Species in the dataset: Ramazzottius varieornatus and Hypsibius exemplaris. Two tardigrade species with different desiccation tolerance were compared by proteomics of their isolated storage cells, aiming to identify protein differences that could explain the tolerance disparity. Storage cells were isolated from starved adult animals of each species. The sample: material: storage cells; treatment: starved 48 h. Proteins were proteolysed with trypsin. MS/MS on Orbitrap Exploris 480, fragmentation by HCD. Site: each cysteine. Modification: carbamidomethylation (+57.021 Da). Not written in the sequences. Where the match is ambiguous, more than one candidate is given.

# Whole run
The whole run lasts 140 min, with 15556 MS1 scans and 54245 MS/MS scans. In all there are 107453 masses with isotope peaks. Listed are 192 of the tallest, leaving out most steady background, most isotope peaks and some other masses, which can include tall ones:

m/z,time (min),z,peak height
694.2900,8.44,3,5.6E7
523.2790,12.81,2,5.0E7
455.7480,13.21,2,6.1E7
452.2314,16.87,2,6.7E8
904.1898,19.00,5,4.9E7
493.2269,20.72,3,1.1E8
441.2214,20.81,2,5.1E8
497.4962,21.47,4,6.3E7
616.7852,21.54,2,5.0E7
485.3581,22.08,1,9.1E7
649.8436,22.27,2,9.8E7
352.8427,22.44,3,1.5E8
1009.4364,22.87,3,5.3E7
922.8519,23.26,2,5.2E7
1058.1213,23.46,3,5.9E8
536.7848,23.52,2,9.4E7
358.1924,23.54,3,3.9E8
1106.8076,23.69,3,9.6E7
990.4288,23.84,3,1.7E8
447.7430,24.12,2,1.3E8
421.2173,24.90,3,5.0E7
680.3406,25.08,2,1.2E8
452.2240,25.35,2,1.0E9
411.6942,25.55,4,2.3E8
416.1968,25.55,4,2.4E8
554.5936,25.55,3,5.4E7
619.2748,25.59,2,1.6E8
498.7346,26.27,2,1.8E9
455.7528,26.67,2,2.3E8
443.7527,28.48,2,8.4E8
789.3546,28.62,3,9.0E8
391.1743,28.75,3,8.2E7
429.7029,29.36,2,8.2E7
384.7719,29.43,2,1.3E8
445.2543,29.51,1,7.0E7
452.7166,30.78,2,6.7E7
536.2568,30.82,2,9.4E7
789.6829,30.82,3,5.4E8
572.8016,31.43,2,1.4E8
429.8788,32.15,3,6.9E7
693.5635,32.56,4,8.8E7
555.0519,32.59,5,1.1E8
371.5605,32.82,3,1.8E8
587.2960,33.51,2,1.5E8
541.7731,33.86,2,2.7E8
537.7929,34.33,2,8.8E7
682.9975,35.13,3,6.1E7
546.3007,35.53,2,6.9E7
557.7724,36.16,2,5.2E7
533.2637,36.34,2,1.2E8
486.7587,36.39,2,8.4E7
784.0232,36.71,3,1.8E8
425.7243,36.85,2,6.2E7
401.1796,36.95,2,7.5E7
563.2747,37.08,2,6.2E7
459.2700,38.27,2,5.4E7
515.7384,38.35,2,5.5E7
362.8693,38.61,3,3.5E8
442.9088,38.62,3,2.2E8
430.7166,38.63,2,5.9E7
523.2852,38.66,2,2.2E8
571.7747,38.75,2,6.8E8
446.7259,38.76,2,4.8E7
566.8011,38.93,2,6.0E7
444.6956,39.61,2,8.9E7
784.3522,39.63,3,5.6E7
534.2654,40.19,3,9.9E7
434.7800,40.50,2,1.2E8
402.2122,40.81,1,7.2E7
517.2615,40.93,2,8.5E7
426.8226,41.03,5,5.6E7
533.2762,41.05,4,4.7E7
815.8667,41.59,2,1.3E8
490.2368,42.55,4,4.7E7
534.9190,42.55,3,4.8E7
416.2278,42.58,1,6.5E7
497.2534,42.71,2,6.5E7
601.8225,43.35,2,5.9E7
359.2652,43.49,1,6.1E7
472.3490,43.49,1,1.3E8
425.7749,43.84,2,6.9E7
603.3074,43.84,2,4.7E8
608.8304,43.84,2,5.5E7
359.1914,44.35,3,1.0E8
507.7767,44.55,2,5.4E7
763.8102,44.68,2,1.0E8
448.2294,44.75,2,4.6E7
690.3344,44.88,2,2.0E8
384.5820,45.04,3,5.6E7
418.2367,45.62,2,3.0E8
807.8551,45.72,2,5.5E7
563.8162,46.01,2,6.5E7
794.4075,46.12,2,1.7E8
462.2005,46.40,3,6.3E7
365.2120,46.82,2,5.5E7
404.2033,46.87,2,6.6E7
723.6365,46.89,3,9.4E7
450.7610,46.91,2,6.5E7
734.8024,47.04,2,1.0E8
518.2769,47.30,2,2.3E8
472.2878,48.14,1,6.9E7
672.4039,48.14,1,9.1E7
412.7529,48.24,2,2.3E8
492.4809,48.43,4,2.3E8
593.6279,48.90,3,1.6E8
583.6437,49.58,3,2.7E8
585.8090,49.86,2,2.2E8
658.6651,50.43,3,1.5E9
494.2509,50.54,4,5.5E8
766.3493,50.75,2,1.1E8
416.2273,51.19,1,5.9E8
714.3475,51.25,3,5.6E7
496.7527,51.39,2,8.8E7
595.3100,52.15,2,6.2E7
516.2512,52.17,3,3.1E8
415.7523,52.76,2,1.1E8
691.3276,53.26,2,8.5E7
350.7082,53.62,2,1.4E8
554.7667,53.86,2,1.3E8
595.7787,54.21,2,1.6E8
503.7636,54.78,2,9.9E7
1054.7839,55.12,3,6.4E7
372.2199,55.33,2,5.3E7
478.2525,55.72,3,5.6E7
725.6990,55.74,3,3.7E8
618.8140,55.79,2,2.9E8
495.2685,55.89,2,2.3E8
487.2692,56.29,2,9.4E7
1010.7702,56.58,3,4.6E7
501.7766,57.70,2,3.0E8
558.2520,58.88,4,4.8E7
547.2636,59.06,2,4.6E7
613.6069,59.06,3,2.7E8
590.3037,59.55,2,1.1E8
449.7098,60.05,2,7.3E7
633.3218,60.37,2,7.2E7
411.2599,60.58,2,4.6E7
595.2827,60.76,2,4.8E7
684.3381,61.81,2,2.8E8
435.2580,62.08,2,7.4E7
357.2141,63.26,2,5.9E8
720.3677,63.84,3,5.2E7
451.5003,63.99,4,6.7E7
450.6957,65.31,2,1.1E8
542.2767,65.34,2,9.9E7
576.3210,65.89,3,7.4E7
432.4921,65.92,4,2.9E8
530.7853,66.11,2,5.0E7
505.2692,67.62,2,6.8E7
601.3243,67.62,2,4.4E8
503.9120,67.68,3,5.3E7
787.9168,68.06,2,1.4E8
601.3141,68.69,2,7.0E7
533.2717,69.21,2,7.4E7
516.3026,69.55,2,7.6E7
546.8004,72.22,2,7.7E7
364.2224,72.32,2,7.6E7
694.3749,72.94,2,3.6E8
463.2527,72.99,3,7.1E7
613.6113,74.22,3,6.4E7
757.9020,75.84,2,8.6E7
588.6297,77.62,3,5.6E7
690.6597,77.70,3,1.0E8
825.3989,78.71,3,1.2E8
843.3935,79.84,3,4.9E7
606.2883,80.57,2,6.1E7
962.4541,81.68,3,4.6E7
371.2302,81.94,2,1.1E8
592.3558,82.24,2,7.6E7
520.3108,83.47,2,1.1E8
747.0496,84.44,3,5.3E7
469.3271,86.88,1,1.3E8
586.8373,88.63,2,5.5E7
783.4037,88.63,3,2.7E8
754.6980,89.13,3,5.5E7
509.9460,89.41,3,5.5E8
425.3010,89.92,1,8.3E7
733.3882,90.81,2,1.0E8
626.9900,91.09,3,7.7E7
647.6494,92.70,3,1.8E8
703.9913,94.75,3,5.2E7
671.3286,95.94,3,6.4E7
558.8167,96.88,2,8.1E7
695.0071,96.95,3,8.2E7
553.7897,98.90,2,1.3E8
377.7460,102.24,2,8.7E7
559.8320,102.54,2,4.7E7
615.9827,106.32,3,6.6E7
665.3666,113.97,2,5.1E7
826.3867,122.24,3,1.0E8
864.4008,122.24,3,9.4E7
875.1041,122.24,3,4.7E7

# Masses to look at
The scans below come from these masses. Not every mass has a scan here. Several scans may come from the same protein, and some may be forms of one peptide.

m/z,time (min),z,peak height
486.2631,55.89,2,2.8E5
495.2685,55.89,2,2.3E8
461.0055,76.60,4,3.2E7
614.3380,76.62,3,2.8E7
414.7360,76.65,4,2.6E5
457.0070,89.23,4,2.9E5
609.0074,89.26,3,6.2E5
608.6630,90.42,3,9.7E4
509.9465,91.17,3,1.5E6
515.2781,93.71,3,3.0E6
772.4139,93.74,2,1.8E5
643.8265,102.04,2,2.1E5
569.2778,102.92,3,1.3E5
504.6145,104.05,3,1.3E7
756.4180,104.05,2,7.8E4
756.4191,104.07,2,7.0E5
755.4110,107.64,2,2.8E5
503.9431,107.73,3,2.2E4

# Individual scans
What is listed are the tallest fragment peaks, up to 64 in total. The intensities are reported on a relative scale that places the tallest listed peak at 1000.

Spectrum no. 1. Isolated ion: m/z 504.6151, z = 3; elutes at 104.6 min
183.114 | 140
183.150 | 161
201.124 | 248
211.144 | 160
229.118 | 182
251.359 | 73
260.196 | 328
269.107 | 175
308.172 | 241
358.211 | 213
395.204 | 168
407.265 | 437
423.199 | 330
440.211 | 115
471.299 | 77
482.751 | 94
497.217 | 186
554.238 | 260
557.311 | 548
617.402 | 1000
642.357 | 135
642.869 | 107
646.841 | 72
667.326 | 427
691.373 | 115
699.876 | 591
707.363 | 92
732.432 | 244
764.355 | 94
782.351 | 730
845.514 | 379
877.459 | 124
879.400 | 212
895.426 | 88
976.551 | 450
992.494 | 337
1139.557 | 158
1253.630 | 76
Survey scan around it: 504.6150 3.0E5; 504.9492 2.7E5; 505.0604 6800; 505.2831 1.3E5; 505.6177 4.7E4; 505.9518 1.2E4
Interpreted peaks: 260.196 [y2 +LK], 407.265 [y3 +F], 617.402 [y5 +PI], 732.432 [y6 +D], 845.514 [y7 +I], 976.551 [y8 +M], 557.311 [y9^2+ +H], 642.357 [y11^2+ +GL], 699.876 [y12^2+ +D], 229.118 [b2 +ID], 667.326 [b6], 895.426 [b8 +ID], 992.494 [b9 +P], 358.211 [y6-NH3^2+], 691.373 [y12-NH3^2+], 201.124 [a2], 183.150 [internal-PI-CO], 211.144 [internal-PI], 269.107 [internal-HM], 308.172 [internal-GLH], 423.199 [internal-DGLH], 471.299 [internal-PIFL], 497.217 [internal-HMID]
What it could be:
  IDGLHMIDPIFLK	99%

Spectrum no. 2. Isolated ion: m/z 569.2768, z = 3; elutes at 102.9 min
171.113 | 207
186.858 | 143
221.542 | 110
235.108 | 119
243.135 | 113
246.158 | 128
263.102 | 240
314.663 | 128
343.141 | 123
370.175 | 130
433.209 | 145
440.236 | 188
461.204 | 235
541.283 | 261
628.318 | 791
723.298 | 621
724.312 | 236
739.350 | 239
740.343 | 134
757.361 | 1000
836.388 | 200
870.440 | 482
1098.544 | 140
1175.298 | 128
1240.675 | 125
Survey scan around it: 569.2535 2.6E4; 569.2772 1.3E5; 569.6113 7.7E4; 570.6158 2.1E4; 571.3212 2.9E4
Interpreted peaks: 246.158 [y2 +AR], 440.236 [y4 +GH], 541.283 [y5 +T], 628.318 [y6 +S], 314.663 [y6^2+], 757.361 [y7 +E], 870.440 [y8 +L], 1098.544 [y10 +DL], 461.204 [b4], 723.298 [b6 +FD], 836.388 [b7 +L], 739.350 [y7-H2O], 740.343 [y7-NH3], 370.175 [y7-H2O^2+], 171.113 [a2], 433.209 [a4], 235.108 [internal-DF-CO], 243.135 [internal-LE], 263.102 [internal-DF]
What it could be:
  PTDFFDLLESTGHAR	99%

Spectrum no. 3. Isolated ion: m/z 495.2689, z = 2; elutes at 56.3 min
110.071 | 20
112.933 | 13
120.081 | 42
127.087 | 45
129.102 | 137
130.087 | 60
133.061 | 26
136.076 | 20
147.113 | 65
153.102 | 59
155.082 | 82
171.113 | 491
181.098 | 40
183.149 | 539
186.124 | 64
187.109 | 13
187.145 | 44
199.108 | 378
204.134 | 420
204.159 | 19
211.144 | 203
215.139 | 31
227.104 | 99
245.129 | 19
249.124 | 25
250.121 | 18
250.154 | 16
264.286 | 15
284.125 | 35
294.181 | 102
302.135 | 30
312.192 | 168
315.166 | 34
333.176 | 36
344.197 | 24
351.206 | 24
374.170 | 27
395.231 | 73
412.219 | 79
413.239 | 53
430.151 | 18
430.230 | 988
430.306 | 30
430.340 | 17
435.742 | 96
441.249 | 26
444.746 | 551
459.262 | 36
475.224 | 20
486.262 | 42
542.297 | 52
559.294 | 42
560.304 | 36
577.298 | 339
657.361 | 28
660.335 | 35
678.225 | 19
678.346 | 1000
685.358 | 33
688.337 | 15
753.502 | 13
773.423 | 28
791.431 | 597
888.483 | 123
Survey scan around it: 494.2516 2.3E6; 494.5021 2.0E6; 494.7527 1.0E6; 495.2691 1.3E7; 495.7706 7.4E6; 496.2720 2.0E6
Interpreted peaks: 147.113 [y1 +K], 204.134 [y2 +G], 333.176 [y3 +E], 430.230 [y4 +P], 577.298 [y5 +F], 678.346 [y6 +T], 791.431 [y7 +I], 888.483 [y8 +P], 444.746 [y8^2+], 199.108 [b2 +TP], 312.192 [b3 +I], 413.239 [b4 +T], 560.304 [b5 +F], 657.361 [b6 +P], 129.102 [y1-H2O], 130.087 [y1-NH3], 186.124 [y2-H2O], 187.109 [y2-NH3], 315.166 [y3-H2O], 412.219 [y4-H2O], 559.294 [y5-H2O], 660.335 [y6-H2O], 773.423 [y7-H2O], 435.742 [y8-H2O^2+], 181.098 [b2-H2O], 294.181 [b3-H2O], 395.231 [b4-H2O], 542.297 [b5-H2O], 171.113 [a2], 486.262 [parent-H2O^2+], 183.149 [internal-PI-CO], 187.145 [internal-IT-CO], 211.144 [internal-PI], 215.139 [internal-IT], 227.104 [internal-PE], 245.129 [internal-FP], 249.124 [internal-TF], 284.125 [internal-PEG], 374.170 [internal-FPE], 459.262 [internal-PITF], 685.358 [internal-PITFPE], 120.081 [imm F]
What it could be:
  TPITFPEGK	99%

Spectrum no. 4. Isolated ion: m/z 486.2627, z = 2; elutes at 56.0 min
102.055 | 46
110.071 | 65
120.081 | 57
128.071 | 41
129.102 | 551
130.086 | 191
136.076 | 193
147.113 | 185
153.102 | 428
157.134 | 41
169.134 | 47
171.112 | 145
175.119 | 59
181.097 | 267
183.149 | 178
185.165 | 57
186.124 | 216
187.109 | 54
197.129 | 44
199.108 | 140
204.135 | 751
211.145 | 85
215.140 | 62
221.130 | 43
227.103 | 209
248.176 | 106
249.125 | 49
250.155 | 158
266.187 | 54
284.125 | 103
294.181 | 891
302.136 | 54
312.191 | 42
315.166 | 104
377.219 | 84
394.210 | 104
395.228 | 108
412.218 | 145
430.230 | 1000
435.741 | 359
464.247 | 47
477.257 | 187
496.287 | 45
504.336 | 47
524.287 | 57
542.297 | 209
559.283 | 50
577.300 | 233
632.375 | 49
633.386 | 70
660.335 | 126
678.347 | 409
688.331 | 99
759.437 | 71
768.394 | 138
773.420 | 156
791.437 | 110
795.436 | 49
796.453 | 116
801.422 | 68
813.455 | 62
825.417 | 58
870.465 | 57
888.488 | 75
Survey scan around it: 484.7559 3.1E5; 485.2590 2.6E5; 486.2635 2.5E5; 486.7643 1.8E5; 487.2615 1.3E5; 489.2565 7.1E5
Compared with scan 3, this peptide measures about 18.01 Da lighter. Shared peaks include that scan's b2, b3, y1, y2, y4 and y5. Moved by the same mass: that scan's b4 to 395.228, b5 to 542.297, y6 to 660.335, y7 to 773.420, y8 to 870.465.
Interpreted peaks: 147.113 [y1 +K], 204.135 [y2 +G], 430.230 [y4 +PE], 577.300 [y5 +F], 660.335 [y6 +T[Dehydrated]], 773.420 [y7 +I], 870.465 [y8 +P], 435.741 [y8^2+], 199.108 [b2 +TP], 312.191 [b3 +I], 395.228 [b4 +T[Dehydrated]], 542.297 [b5 +F], 768.394 [b7 +PE], 825.417 [b8 +G], 129.102 [y1-H2O], 130.086 [y1-NH3], 186.124 [y2-H2O], 187.109 [y2-NH3], 315.166 [y3-H2O], 412.218 [y4-H2O], 559.283 [y5-H2O], 181.097 [b2-H2O], 294.181 [b3-H2O], 377.219 [b4-H2O], 524.287 [b5-H2O], 171.112 [a2], 477.257 [parent-H2O^2+], 169.134 [internal-IT[Dehydrated]-CO], 183.149 [internal-PI-CO], 197.129 [internal-IT[Dehydrated]], 211.145 [internal-PI], 227.103 [internal-PE], 284.125 [internal-PEG], 102.055 [imm E], 120.081 [imm F]
What it could be:
  TPIT[Dehydrated]FPEGK	80%

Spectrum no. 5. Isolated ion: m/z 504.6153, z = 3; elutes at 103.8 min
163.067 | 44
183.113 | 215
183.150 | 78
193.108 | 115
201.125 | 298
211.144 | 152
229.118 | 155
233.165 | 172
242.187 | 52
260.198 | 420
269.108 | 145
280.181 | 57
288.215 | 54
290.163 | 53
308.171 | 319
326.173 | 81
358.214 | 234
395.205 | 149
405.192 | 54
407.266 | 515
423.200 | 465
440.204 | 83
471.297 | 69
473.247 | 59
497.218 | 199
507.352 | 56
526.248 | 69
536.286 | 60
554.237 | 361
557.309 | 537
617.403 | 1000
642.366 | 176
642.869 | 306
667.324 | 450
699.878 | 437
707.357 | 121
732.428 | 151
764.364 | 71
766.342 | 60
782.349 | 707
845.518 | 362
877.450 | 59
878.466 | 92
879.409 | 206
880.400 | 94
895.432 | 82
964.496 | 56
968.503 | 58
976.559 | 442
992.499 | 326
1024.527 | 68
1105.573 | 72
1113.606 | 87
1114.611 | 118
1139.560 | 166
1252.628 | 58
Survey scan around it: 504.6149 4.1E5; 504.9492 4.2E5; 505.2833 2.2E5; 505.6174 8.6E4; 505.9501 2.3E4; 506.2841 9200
Same precursor as scan 1. The peaks in common include that scan's y3, y5, y6, y7, y8, y9^2+, y11^2+ and y12^2+.
Interpreted peaks: 260.198 [y2 +LK], 407.266 [y3 +F], 617.403 [y5 +PI], 732.428 [y6 +D], 845.518 [y7 +I], 976.559 [y8 +M], 1113.606 [y9 +H], 557.309 [y9^2+], 642.366 [y11^2+ +GL], 699.878 [y12^2+ +D], 229.118 [b2 +ID], 536.286 [b5 +GLH], 667.324 [b6 +M], 895.432 [b8 +ID], 992.499 [b9 +P], 1105.573 [b10 +I], 1252.628 [b11 +F], 242.187 [y2-H2O], 201.125 [a2], 964.496 [a9], 183.150 [internal-PI-CO], 211.144 [internal-PI], 269.108 [internal-HM], 308.171 [internal-GLH], 326.173 [internal-IDP], 358.214 [internal-PIF], 423.200 [internal-DGLH], 471.297 [internal-PIFL], 497.218 [internal-HMID], 1114.611 [y9 isotope]
What it could be:
  IDGLHMIDPIFLK	99%

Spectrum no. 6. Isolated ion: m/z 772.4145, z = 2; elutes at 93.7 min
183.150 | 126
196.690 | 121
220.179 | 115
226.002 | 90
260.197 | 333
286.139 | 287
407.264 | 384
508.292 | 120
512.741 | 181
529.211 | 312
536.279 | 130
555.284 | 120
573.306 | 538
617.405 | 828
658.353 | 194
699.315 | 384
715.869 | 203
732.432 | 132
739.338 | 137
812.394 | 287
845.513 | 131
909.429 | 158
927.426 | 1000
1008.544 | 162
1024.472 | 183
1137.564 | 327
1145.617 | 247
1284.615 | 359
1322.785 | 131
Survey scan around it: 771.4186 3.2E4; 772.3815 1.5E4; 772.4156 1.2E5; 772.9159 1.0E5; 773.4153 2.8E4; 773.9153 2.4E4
Compared with scan 5, this peptide measures about 31.99 Da heavier. The peaks in common include scan 5's b5, y2, y3, y5, y6 and y7. Moved by the same mass: that scan's b6 to 699.315, b8 to 927.426, b9 to 1024.472, b10 to 1137.564, b11 to 1284.615.
Interpreted peaks: 260.197 [y2 +LK], 407.264 [y3 +F], 617.405 [y5 +PI], 732.432 [y6 +D], 845.513 [y7 +I], 1008.544 [y8 +M[Dioxidation]], 1145.617 [y9 +H], 573.306 [y9^2+], 658.353 [y11^2+ +GL], 715.869 [y12^2+ +D], 286.139 [b3 +IDG], 536.279 [b5 +LH], 699.315 [b6 +M[Dioxidation]], 812.394 [b7 +I], 927.426 [b8 +D], 1024.472 [b9 +P], 512.741 [b9^2+], 1137.564 [b10 +I], 1284.615 [b11 +F], 909.429 [b8-H2O], 508.292 [a5], 529.211 [internal-HM[Dioxidation]ID]
What it could be:
  IDGLHM[Dioxidation]IDPIFLK	90%

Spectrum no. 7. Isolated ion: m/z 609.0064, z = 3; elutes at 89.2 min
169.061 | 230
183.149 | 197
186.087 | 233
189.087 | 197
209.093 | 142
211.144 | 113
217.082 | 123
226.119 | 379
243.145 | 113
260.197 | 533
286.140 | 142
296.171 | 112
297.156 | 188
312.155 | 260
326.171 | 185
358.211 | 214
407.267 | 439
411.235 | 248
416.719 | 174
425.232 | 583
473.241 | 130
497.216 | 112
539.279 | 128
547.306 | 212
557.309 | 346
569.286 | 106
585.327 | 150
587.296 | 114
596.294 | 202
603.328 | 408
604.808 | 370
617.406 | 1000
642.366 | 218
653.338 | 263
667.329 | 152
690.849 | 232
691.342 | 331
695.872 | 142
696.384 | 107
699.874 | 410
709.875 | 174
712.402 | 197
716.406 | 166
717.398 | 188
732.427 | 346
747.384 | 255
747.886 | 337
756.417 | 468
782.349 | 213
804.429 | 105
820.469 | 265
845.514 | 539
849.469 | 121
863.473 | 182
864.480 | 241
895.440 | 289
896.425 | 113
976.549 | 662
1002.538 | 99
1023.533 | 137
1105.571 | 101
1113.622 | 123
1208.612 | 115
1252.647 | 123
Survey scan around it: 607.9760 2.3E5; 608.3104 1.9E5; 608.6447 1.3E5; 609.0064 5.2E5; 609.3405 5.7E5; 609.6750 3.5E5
Compared with scan 5, the neutral mass is about 313.17 Da heavier. The peaks in common include scan 5's y5, y6, y7, y8, y9, y9^2+, y11^2+ and y12^2+. Moved by the same mass: that scan's b5 to 849.469 (b8 here), b8 to 1208.612 (b11 here).
Interpreted peaks: 260.197 [y2 +LK], 407.267 [y3 +F], 617.406 [y5 +PI], 732.427 [y6 +D], 845.514 [y7 +I], 976.549 [y8 +M], 1113.622 [y9 +H], 557.309 [y9^2+], 642.366 [y11^2+ +GL], 699.874 [y12^2+ +D], 756.417 [y13^2+ +I], 820.469 [y14^2+ +K], 585.327 [y15^3+ +N], 186.087 [b2 +AN], 712.402 [b7], 849.469 [b8 +H], 425.232 [b8^2+], 1208.612 [b11 +MID], 604.808 [b11^2+], 653.338 [b12^2+ +P], 709.875 [b13^2+ +I], 358.211 [y6-NH3^2+], 169.061 [b2-NH3], 296.171 [b3-H2O], 297.156 [b3-NH3], 416.719 [b8-NH3^2+], 596.294 [b11-NH3^2+], 603.328 [parent-NH3^3+], 183.149 [internal-PI-CO], 211.144 [internal-PI], 243.145 [internal-NK], 286.140 [internal-IDG], 326.171 [internal-IDP], 473.241 [internal-DPIF], 497.216 [internal-HMID]
What it could be:
  ANKIDGLHMIDPIFLK	99%

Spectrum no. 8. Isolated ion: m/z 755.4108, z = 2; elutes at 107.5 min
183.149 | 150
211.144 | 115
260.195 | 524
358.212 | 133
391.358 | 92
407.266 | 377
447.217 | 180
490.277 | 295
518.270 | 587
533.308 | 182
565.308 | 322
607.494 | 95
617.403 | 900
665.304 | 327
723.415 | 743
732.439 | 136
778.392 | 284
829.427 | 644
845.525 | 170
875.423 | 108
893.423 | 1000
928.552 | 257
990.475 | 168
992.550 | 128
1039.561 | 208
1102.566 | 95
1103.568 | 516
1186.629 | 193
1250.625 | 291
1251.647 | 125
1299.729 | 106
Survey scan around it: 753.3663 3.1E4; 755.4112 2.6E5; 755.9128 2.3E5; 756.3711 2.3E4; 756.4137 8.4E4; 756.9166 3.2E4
Against scan 1, the neutral mass is about 2.02 Da lighter. Shared peaks include scan 1's y2, y3, y5, y6 and y7. Moved by the same mass: scan 1's b6 to 665.304, b8 to 893.423, b9 to 990.475.
Interpreted peaks: 260.195 [y2 +LK], 407.266 [y3 +F], 617.403 [y5 +PI], 732.439 [y6 +D], 845.525 [y7 +I], 992.550 [y8 +M[Oxidation]], 565.308 [y9^2+ +H], 1299.729 [y11 +GL], 518.270 [b5], 665.304 [b6 +M[Oxidation]], 778.392 [b7 +I], 893.423 [b8 +D], 447.217 [b8^2+], 990.475 [b9 +P], 1103.568 [b10 +I], 1250.625 [b11 +F], 928.552 [y8-CH4SO], 533.308 [y9-CH4SO^2+], 829.427 [b8-CH4SO], 875.423 [b8-H2O], 1039.561 [b10-CH4SO], 1186.629 [b11-CH4SO], 490.277 [a5], 723.415 [parent-CH4SO^2+], 183.149 [internal-PI-CO], 211.144 [internal-PI], 358.212 [internal-PIF]
What it could be:
  ID[Dehydrated]GLHM[Oxidation]IDPIFLK	85%

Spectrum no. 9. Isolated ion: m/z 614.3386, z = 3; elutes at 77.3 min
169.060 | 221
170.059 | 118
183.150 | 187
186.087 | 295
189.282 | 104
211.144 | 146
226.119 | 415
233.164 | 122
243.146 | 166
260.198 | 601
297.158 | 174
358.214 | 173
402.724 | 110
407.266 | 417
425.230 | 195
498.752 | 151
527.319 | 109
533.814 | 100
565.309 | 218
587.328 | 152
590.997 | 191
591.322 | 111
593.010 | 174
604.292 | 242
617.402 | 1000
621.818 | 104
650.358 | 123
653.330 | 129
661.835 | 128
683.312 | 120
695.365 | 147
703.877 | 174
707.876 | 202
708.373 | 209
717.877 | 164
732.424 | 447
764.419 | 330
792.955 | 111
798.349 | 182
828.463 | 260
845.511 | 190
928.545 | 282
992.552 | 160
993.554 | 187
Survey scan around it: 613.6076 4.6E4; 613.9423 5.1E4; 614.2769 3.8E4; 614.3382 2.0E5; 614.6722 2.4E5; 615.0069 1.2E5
Compared with scan 7, this peptide measures about 16.00 Da heavier. Recurring here: that scan's b2, b8^2+, y2, y3, y5, y6 and y7. Shifted by that mass, divided by the ion's charge: scan 7's b13^2+ to 717.877, y8 to 992.552, y9^2+ to 565.309, y11^2+ to 650.358, y12^2+ to 707.876.
Interpreted peaks: 260.198 [y2 +LK], 407.266 [y3 +F], 617.402 [y5 +PI], 732.424 [y6 +D], 845.511 [y7 +I], 992.552 [y8 +M[Oxidation]], 565.309 [y9^2+ +H], 650.358 [y11^2+ +GL], 707.876 [y12^2+ +D], 764.419 [y13^2+ +I], 828.463 [y14^2+ +K], 186.087 [b2 +AN], 425.230 [b8^2+], 498.752 [b9^2+ +M[Oxidation]], 717.877 [b13^2+], 169.060 [b2-NH3], 297.158 [b3-NH3], 695.365 [b7-NH3], 604.292 [b11-NH3^2+], 593.010 [parent-CH4SO^3+], 183.150 [internal-PI-CO], 211.144 [internal-PI], 243.146 [internal-NK], 358.214 [internal-PIF], 708.373 [y12^2+ isotope], 993.554 [y8 isotope]
What it could be:
  ANKIDGLHM[Oxidation]IDPIFLK	99%

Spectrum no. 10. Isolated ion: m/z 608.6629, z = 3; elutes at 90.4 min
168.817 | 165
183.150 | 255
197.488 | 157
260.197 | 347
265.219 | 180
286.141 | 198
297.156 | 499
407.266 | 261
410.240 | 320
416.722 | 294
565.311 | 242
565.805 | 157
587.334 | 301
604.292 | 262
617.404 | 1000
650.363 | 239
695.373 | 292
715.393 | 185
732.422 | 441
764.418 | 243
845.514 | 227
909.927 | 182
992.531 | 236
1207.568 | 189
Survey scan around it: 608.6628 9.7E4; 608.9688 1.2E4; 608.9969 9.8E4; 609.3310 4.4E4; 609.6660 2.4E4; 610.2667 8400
Compared with scan 9, the neutral mass is about 17.03 Da lighter. The peaks in common include scan 9's y2, y3, y5, y6, y7, y9^2+, y11^2+ and y13^2+. Shifted by that mass, divided by the ion's charge: scan 9's b8^2+ to 416.722.
Interpreted peaks: 260.197 [y2 +LK], 407.266 [y3 +F], 617.404 [y5 +PI], 732.422 [y6 +D], 845.514 [y7 +I], 565.311 [y9^2+ +HM[Oxidation]], 650.363 [y11^2+ +GL], 764.418 [y13^2+ +ID], 297.156 [b3 +AN[Ammonia-loss]K], 410.240 [b4 +I], 695.373 [b7 +DGL], 416.722 [b8^2+ +H], 1207.568 [b11 +M[Oxidation]ID], 604.292 [b11^2+], 587.334 [parent-CH4SO^3+], 286.141 [internal-IDG]
What it could be:
  AN[Ammonia-loss]KIDGLHM[Oxidation]IDPIFLK	75%

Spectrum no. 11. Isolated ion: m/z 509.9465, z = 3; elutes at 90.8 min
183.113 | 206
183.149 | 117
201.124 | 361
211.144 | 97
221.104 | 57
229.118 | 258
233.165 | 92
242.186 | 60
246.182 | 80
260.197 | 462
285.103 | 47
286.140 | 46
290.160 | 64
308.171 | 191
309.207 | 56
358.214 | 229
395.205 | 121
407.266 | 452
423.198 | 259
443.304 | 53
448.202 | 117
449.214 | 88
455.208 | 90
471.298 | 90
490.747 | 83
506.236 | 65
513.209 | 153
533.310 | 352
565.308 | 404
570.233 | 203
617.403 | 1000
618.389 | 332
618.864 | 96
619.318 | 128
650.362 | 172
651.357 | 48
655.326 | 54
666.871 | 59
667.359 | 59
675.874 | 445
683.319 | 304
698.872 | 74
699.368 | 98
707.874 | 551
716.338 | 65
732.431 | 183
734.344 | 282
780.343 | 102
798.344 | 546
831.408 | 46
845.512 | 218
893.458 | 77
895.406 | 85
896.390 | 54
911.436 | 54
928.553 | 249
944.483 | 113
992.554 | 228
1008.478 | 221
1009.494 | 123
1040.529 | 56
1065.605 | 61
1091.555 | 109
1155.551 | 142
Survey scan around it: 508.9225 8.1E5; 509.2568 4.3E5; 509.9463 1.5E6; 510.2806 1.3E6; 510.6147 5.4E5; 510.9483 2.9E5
Compared with scan 5, the neutral mass is about 15.99 Da heavier. Recurring here: that scan's b2, y2, y3, y5, y6 and y7. Moved by the same mass, divided by the ion's charge: that scan's b6 to 683.319, b8 to 911.436, b9 to 1008.478, y8 to 992.554, y9^2+ to 565.308.
Interpreted peaks: 260.197 [y2 +LK], 407.266 [y3 +F], 617.403 [y5 +PI], 309.207 [y5^2+], 732.431 [y6 +D], 845.512 [y7 +I], 992.554 [y8 +M[Oxidation]], 565.308 [y9^2+ +H], 650.362 [y11^2+ +GL], 707.874 [y12^2+ +D], 229.118 [b2 +ID], 286.140 [b3 +G], 683.319 [b6 +LHM[Oxidation]], 911.436 [b8 +ID], 1008.478 [b9 +P], 242.186 [y2-H2O], 928.553 [y8-CH4SO], 1065.605 [y9-CH4SO], 533.310 [y9-CH4SO^2+], 675.874 [y12-CH4SO^2+], 698.872 [y12-H2O^2+], 699.368 [y12-NH3^2+], 619.318 [b6-CH4SO], 944.483 [b9-CH4SO], 201.124 [a2], 655.326 [a6], 183.149 [internal-PI-CO], 211.144 [internal-PI], 285.103 [internal-HM[Oxidation]], 308.171 [internal-GLH], 358.214 [internal-PIF], 423.198 [internal-DGLH], 455.208 [internal-GLHM[Oxidation]], 471.298 [internal-PIFL]
What it could be:
  IDGLHM[Oxidation]IDPIFLK	99%

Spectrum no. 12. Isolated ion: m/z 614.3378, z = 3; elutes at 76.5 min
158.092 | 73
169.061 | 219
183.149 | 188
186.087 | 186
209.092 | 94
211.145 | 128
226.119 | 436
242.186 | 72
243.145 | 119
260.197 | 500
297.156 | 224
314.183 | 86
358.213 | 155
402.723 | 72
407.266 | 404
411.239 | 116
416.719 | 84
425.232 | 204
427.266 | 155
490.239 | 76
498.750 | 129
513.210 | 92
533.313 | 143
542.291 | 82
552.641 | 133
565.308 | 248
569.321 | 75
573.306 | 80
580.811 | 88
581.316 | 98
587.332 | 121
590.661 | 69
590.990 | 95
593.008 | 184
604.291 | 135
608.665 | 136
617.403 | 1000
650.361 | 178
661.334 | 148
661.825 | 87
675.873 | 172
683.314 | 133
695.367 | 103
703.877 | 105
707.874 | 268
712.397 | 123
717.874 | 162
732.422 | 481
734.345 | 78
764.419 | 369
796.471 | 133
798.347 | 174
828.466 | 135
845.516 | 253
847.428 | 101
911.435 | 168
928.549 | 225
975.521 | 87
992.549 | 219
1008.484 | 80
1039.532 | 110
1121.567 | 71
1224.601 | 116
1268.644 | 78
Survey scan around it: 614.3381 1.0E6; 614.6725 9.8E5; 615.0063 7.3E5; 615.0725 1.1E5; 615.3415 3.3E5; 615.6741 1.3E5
The same precursor as scan 9. Shared peaks include scan 9's y5, y7, y8, y9^2+, y11^2+, y12^2+, y13^2+ and y14^2+.
Interpreted peaks: 260.197 [y2 +LK], 407.266 [y3 +F], 617.403 [y5 +PI], 845.516 [y7 +ID], 992.549 [y8 +M[Oxidation]], 565.308 [y9^2+ +H], 650.361 [y11^2+ +GL], 707.874 [y12^2+ +D], 764.419 [y13^2+ +I], 828.466 [y14^2+ +K], 552.641 [y14^3+], 590.661 [y15^3+ +N], 186.087 [b2 +AN], 314.183 [b3 +K], 427.266 [b4 +I], 542.291 [b5 +D], 712.397 [b7 +GL], 425.232 [b8^2+ +H], 498.750 [b9^2+ +M[Oxidation]], 1224.601 [b11 +ID], 661.334 [b12^2+ +P], 717.874 [b13^2+ +I], 242.186 [y2-H2O], 928.549 [y8-CH4SO], 975.521 [y8-NH3], 675.873 [y12-CH4SO^2+], 732.422 [y13-CH4SO^2+], 169.061 [b2-NH3], 297.156 [b3-NH3], 695.367 [b7-NH3], 416.719 [b8-NH3^2+], 490.239 [b9-NH3^2+], 604.291 [b11-NH3^2+], 158.092 [a2], 593.008 [parent-CH4SO^3+], 608.665 [parent-NH3^3+], 183.149 [internal-PI-CO], 211.145 [internal-PI], 243.145 [internal-NK], 358.213 [internal-PIF], 513.210 [internal-HM[Oxidation]ID], 590.990 [y15^3+ isotope]
What it could be:
  ANKIDGLHM[Oxidation]IDPIFLK	99%

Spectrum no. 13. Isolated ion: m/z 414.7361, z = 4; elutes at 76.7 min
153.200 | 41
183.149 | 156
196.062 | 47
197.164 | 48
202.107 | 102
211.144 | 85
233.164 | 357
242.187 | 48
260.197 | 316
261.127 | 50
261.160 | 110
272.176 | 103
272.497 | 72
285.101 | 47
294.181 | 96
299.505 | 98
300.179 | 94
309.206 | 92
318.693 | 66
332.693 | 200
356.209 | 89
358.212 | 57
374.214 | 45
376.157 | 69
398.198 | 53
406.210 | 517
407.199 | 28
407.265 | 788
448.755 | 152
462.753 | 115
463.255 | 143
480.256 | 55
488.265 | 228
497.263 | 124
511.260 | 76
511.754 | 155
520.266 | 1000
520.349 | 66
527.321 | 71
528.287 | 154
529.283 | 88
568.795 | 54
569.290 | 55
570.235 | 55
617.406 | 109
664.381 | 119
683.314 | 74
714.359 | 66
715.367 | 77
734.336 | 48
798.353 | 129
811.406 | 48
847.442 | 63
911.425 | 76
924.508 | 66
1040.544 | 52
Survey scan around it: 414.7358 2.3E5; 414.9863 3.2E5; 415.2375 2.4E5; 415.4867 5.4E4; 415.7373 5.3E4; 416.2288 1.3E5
Against scan 11, this peptide measures about 128.10 Da heavier. The peaks in common include that scan's y2, y3, y5 and y5^2+. Moved by the same mass: that scan's b6 to 811.406 (b7 here).
Interpreted peaks: 260.197 [y2 +LK], 407.265 [y3 +F], 520.349 [y4 +I], 617.406 [y5 +P], 309.206 [y5^2+], 242.187 [b2 +KI], 527.321 [b5 +DGL], 664.381 [b6 +H], 332.693 [b6^2+], 811.406 [b7 +M[Oxidation]], 406.210 [b7^2+], 924.508 [b8 +I], 462.753 [b8^2+], 520.266 [b9^2+ +D], 568.795 [b10^2+ +P], 488.265 [y8-NH3^2+], 511.260 [b9-H2O^2+], 511.754 [b9-NH3^2+], 183.149 [internal-PI-CO], 211.144 [internal-PI], 233.164 [internal-IF-CO], 261.127 [internal-M[Oxidation]I], 261.160 [internal-IF], 285.101 [internal-HM[Oxidation]], 358.212 [internal-PIF], 376.157 [internal-M[Oxidation]ID]
What it could be:
  KIDGLHM[Oxidation]IDPIFLK	99%

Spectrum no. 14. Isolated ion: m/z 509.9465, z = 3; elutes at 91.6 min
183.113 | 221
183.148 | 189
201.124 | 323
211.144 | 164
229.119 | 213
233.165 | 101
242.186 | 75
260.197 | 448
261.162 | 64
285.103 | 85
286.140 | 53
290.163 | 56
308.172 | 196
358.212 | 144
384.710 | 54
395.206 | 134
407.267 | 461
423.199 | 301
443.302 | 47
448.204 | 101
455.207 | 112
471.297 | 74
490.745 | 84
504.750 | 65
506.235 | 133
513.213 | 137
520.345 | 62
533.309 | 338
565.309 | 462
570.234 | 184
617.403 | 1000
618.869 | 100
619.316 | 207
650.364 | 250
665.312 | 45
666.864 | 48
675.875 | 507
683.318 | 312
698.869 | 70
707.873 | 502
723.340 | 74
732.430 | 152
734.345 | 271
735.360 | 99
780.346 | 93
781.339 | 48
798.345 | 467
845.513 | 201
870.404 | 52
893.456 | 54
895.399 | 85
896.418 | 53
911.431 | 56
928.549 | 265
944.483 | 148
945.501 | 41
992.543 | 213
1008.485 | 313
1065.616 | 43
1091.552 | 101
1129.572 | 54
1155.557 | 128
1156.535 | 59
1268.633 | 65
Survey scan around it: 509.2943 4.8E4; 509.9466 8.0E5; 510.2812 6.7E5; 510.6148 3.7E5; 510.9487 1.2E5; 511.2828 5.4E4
Same precursor as scan 11. Recurring here: scan 11's y3, y5, y6, y7, y8, y9^2+, y11^2+ and y12^2+.
Interpreted peaks: 260.197 [y2 +LK], 407.267 [y3 +F], 520.345 [y4 +I], 617.403 [y5 +P], 732.430 [y6 +D], 845.513 [y7 +I], 992.543 [y8 +M[Oxidation]], 565.309 [y9^2+ +H], 650.364 [y11^2+ +GL], 707.873 [y12^2+ +D], 229.119 [b2 +ID], 286.140 [b3 +G], 683.318 [b6 +LHM[Oxidation]], 911.431 [b8 +ID], 1008.485 [b9 +P], 504.750 [b9^2+], 1268.633 [b11 +IF], 242.186 [y2-H2O], 928.549 [y8-CH4SO], 1065.616 [y9-CH4SO], 533.309 [y9-CH4SO^2+], 675.875 [y12-CH4SO^2+], 698.869 [y12-H2O^2+], 619.316 [b6-CH4SO], 665.312 [b6-H2O], 944.483 [b9-CH4SO], 201.124 [a2], 183.148 [internal-PI-CO], 211.144 [internal-PI], 233.165 [internal-IF-CO], 261.162 [internal-IF], 285.103 [internal-HM[Oxidation]], 308.172 [internal-GLH], 358.212 [internal-PIF], 423.199 [internal-DGLH], 455.207 [internal-GLHM[Oxidation]], 471.297 [internal-PIFL], 513.213 [internal-HM[Oxidation]ID]
What it could be:
  IDGLHM[Oxidation]IDPIFLK	99%

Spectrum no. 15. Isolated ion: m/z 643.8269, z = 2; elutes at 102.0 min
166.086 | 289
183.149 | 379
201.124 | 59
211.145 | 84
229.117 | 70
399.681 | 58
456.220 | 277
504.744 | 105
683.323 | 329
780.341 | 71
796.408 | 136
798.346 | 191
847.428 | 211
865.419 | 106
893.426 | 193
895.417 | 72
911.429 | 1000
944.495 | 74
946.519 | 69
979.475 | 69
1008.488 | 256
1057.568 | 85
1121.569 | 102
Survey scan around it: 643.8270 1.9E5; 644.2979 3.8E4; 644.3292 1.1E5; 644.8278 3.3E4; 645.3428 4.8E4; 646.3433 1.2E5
Against scan 11, this peptide measures about 241.18 Da lighter. Shared peaks include that scan's b2, b6, b8 and b9. Shifted by that mass: scan 11's y3 to 166.086 (y1 here).
Interpreted peaks: 166.086 [y1 +F], 229.117 [b2 +ID], 683.323 [b6], 796.408 [b7 +I], 911.429 [b8 +D], 456.220 [b8^2+], 1008.488 [b9 +P], 504.744 [b9^2+], 1121.569 [b10 +I], 847.428 [b8-CH4SO], 893.426 [b8-H2O], 1057.568 [b10-CH4SO], 201.124 [a2], 183.149 [internal-PI-CO], 211.145 [internal-PI]
What it could be:
  IDGLHM[Oxidation]IDPIF	95%

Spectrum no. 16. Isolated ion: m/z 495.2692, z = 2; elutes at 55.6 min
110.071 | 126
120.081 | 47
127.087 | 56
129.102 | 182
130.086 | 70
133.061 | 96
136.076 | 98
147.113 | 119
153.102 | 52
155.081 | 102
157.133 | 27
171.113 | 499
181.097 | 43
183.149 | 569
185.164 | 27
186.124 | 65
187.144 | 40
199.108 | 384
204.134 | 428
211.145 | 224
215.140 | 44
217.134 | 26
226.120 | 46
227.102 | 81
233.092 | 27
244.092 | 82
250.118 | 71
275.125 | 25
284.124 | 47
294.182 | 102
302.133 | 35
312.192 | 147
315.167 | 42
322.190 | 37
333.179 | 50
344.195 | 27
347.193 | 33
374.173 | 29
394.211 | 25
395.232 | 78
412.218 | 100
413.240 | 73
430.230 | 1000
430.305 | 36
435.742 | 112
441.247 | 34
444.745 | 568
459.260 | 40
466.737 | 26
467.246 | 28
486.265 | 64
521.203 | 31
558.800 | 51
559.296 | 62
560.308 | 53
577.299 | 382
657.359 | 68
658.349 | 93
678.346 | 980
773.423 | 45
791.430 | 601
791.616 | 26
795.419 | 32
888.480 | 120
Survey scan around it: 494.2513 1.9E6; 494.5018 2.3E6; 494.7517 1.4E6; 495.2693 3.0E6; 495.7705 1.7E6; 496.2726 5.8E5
The same precursor as scan 3. Recurring here: scan 3's y2, y3, y4, y5, y6, y7, y8 and y8^2+.
Interpreted peaks: 147.113 [y1 +K], 204.134 [y2 +G], 333.179 [y3 +E], 430.230 [y4 +P], 577.299 [y5 +F], 678.346 [y6 +T], 791.430 [y7 +I], 888.480 [y8 +P], 444.745 [y8^2+], 199.108 [b2 +TP], 312.192 [b3 +I], 413.240 [b4 +T], 560.308 [b5 +F], 657.359 [b6 +P], 129.102 [y1-H2O], 130.086 [y1-NH3], 186.124 [y2-H2O], 315.167 [y3-H2O], 412.218 [y4-H2O], 773.423 [y7-H2O], 435.742 [y8-H2O^2+], 181.097 [b2-H2O], 294.182 [b3-H2O], 395.232 [b4-H2O], 171.113 [a2], 486.265 [parent-H2O^2+], 183.149 [internal-PI-CO], 187.144 [internal-IT-CO], 211.145 [internal-PI], 215.140 [internal-IT], 227.102 [internal-PE], 284.124 [internal-PEG], 374.173 [internal-FPE], 459.260 [internal-PITF], 120.081 [imm F]
What it could be:
  TPITFPEGK	99%

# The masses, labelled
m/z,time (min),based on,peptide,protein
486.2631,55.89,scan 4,TPIT[Dehydrated]FPEGK (uncertain),"Vitellogenin (A0A1D1UL42), if the peptide is right"
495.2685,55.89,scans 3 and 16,TPITFPEGK,Vitellogenin (A0A1D1UL42)
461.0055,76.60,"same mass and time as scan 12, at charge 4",ANKIDGLHM[Oxidation]IDPIFLK,Vitellogenin (A0A1D1UL42)
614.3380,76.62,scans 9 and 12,ANKIDGLHM[Oxidation]IDPIFLK,Vitellogenin (A0A1D1UL42)
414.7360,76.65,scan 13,KIDGLHM[Oxidation]IDPIFLK,Vitellogenin (A0A1D1UL42)
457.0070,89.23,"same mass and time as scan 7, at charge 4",ANKIDGLHMIDPIFLK,Vitellogenin (A0A1D1UL42)
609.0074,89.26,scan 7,ANKIDGLHMIDPIFLK,Vitellogenin (A0A1D1UL42)
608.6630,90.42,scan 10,AN[Ammonia-loss]KIDGLHM[Oxidation]IDPIFLK (uncertain),"Vitellogenin (A0A1D1UL42), if the peptide is right"
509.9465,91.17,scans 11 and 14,IDGLHM[Oxidation]IDPIFLK,Vitellogenin (A0A1D1UL42)
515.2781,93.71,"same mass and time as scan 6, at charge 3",IDGLHM[Dioxidation]IDPIFLK,Vitellogenin (A0A1D1UL42)
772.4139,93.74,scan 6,IDGLHM[Dioxidation]IDPIFLK,Vitellogenin (A0A1D1UL42)
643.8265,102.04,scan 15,IDGLHM[Oxidation]IDPIF,Vitellogenin (A0A1D1UL42)
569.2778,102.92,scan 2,PTDFFDLLESTGHAR,Vitellogenin (A0A1D1UL42)
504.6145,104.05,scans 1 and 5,IDGLHMIDPIFLK,Vitellogenin (A0A1D1UL42)
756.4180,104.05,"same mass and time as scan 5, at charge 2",IDGLHMIDPIFLK,Vitellogenin (A0A1D1UL42)
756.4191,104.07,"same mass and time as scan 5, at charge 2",IDGLHMIDPIFLK,Vitellogenin (A0A1D1UL42)
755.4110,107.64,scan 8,ID[Dehydrated]GLHM[Oxidation]IDPIFLK,Vitellogenin (A0A1D1UL42)
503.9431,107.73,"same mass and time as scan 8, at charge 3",ID[Dehydrated]GLHM[Oxidation]IDPIFLK,Vitellogenin (A0A1D1UL42)

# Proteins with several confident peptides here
- Scans 1, 2, 3, 5, 6, 7, 8, 9, 11, 12, 13, 14, 15 and 16: 6 peptides of Vitellogenin (RvY_01073-1, A0A1D1UL42). These scans cover residues 300-314 and 365-389 of its 1785 residues. Scans 4 and 10 may belong here too.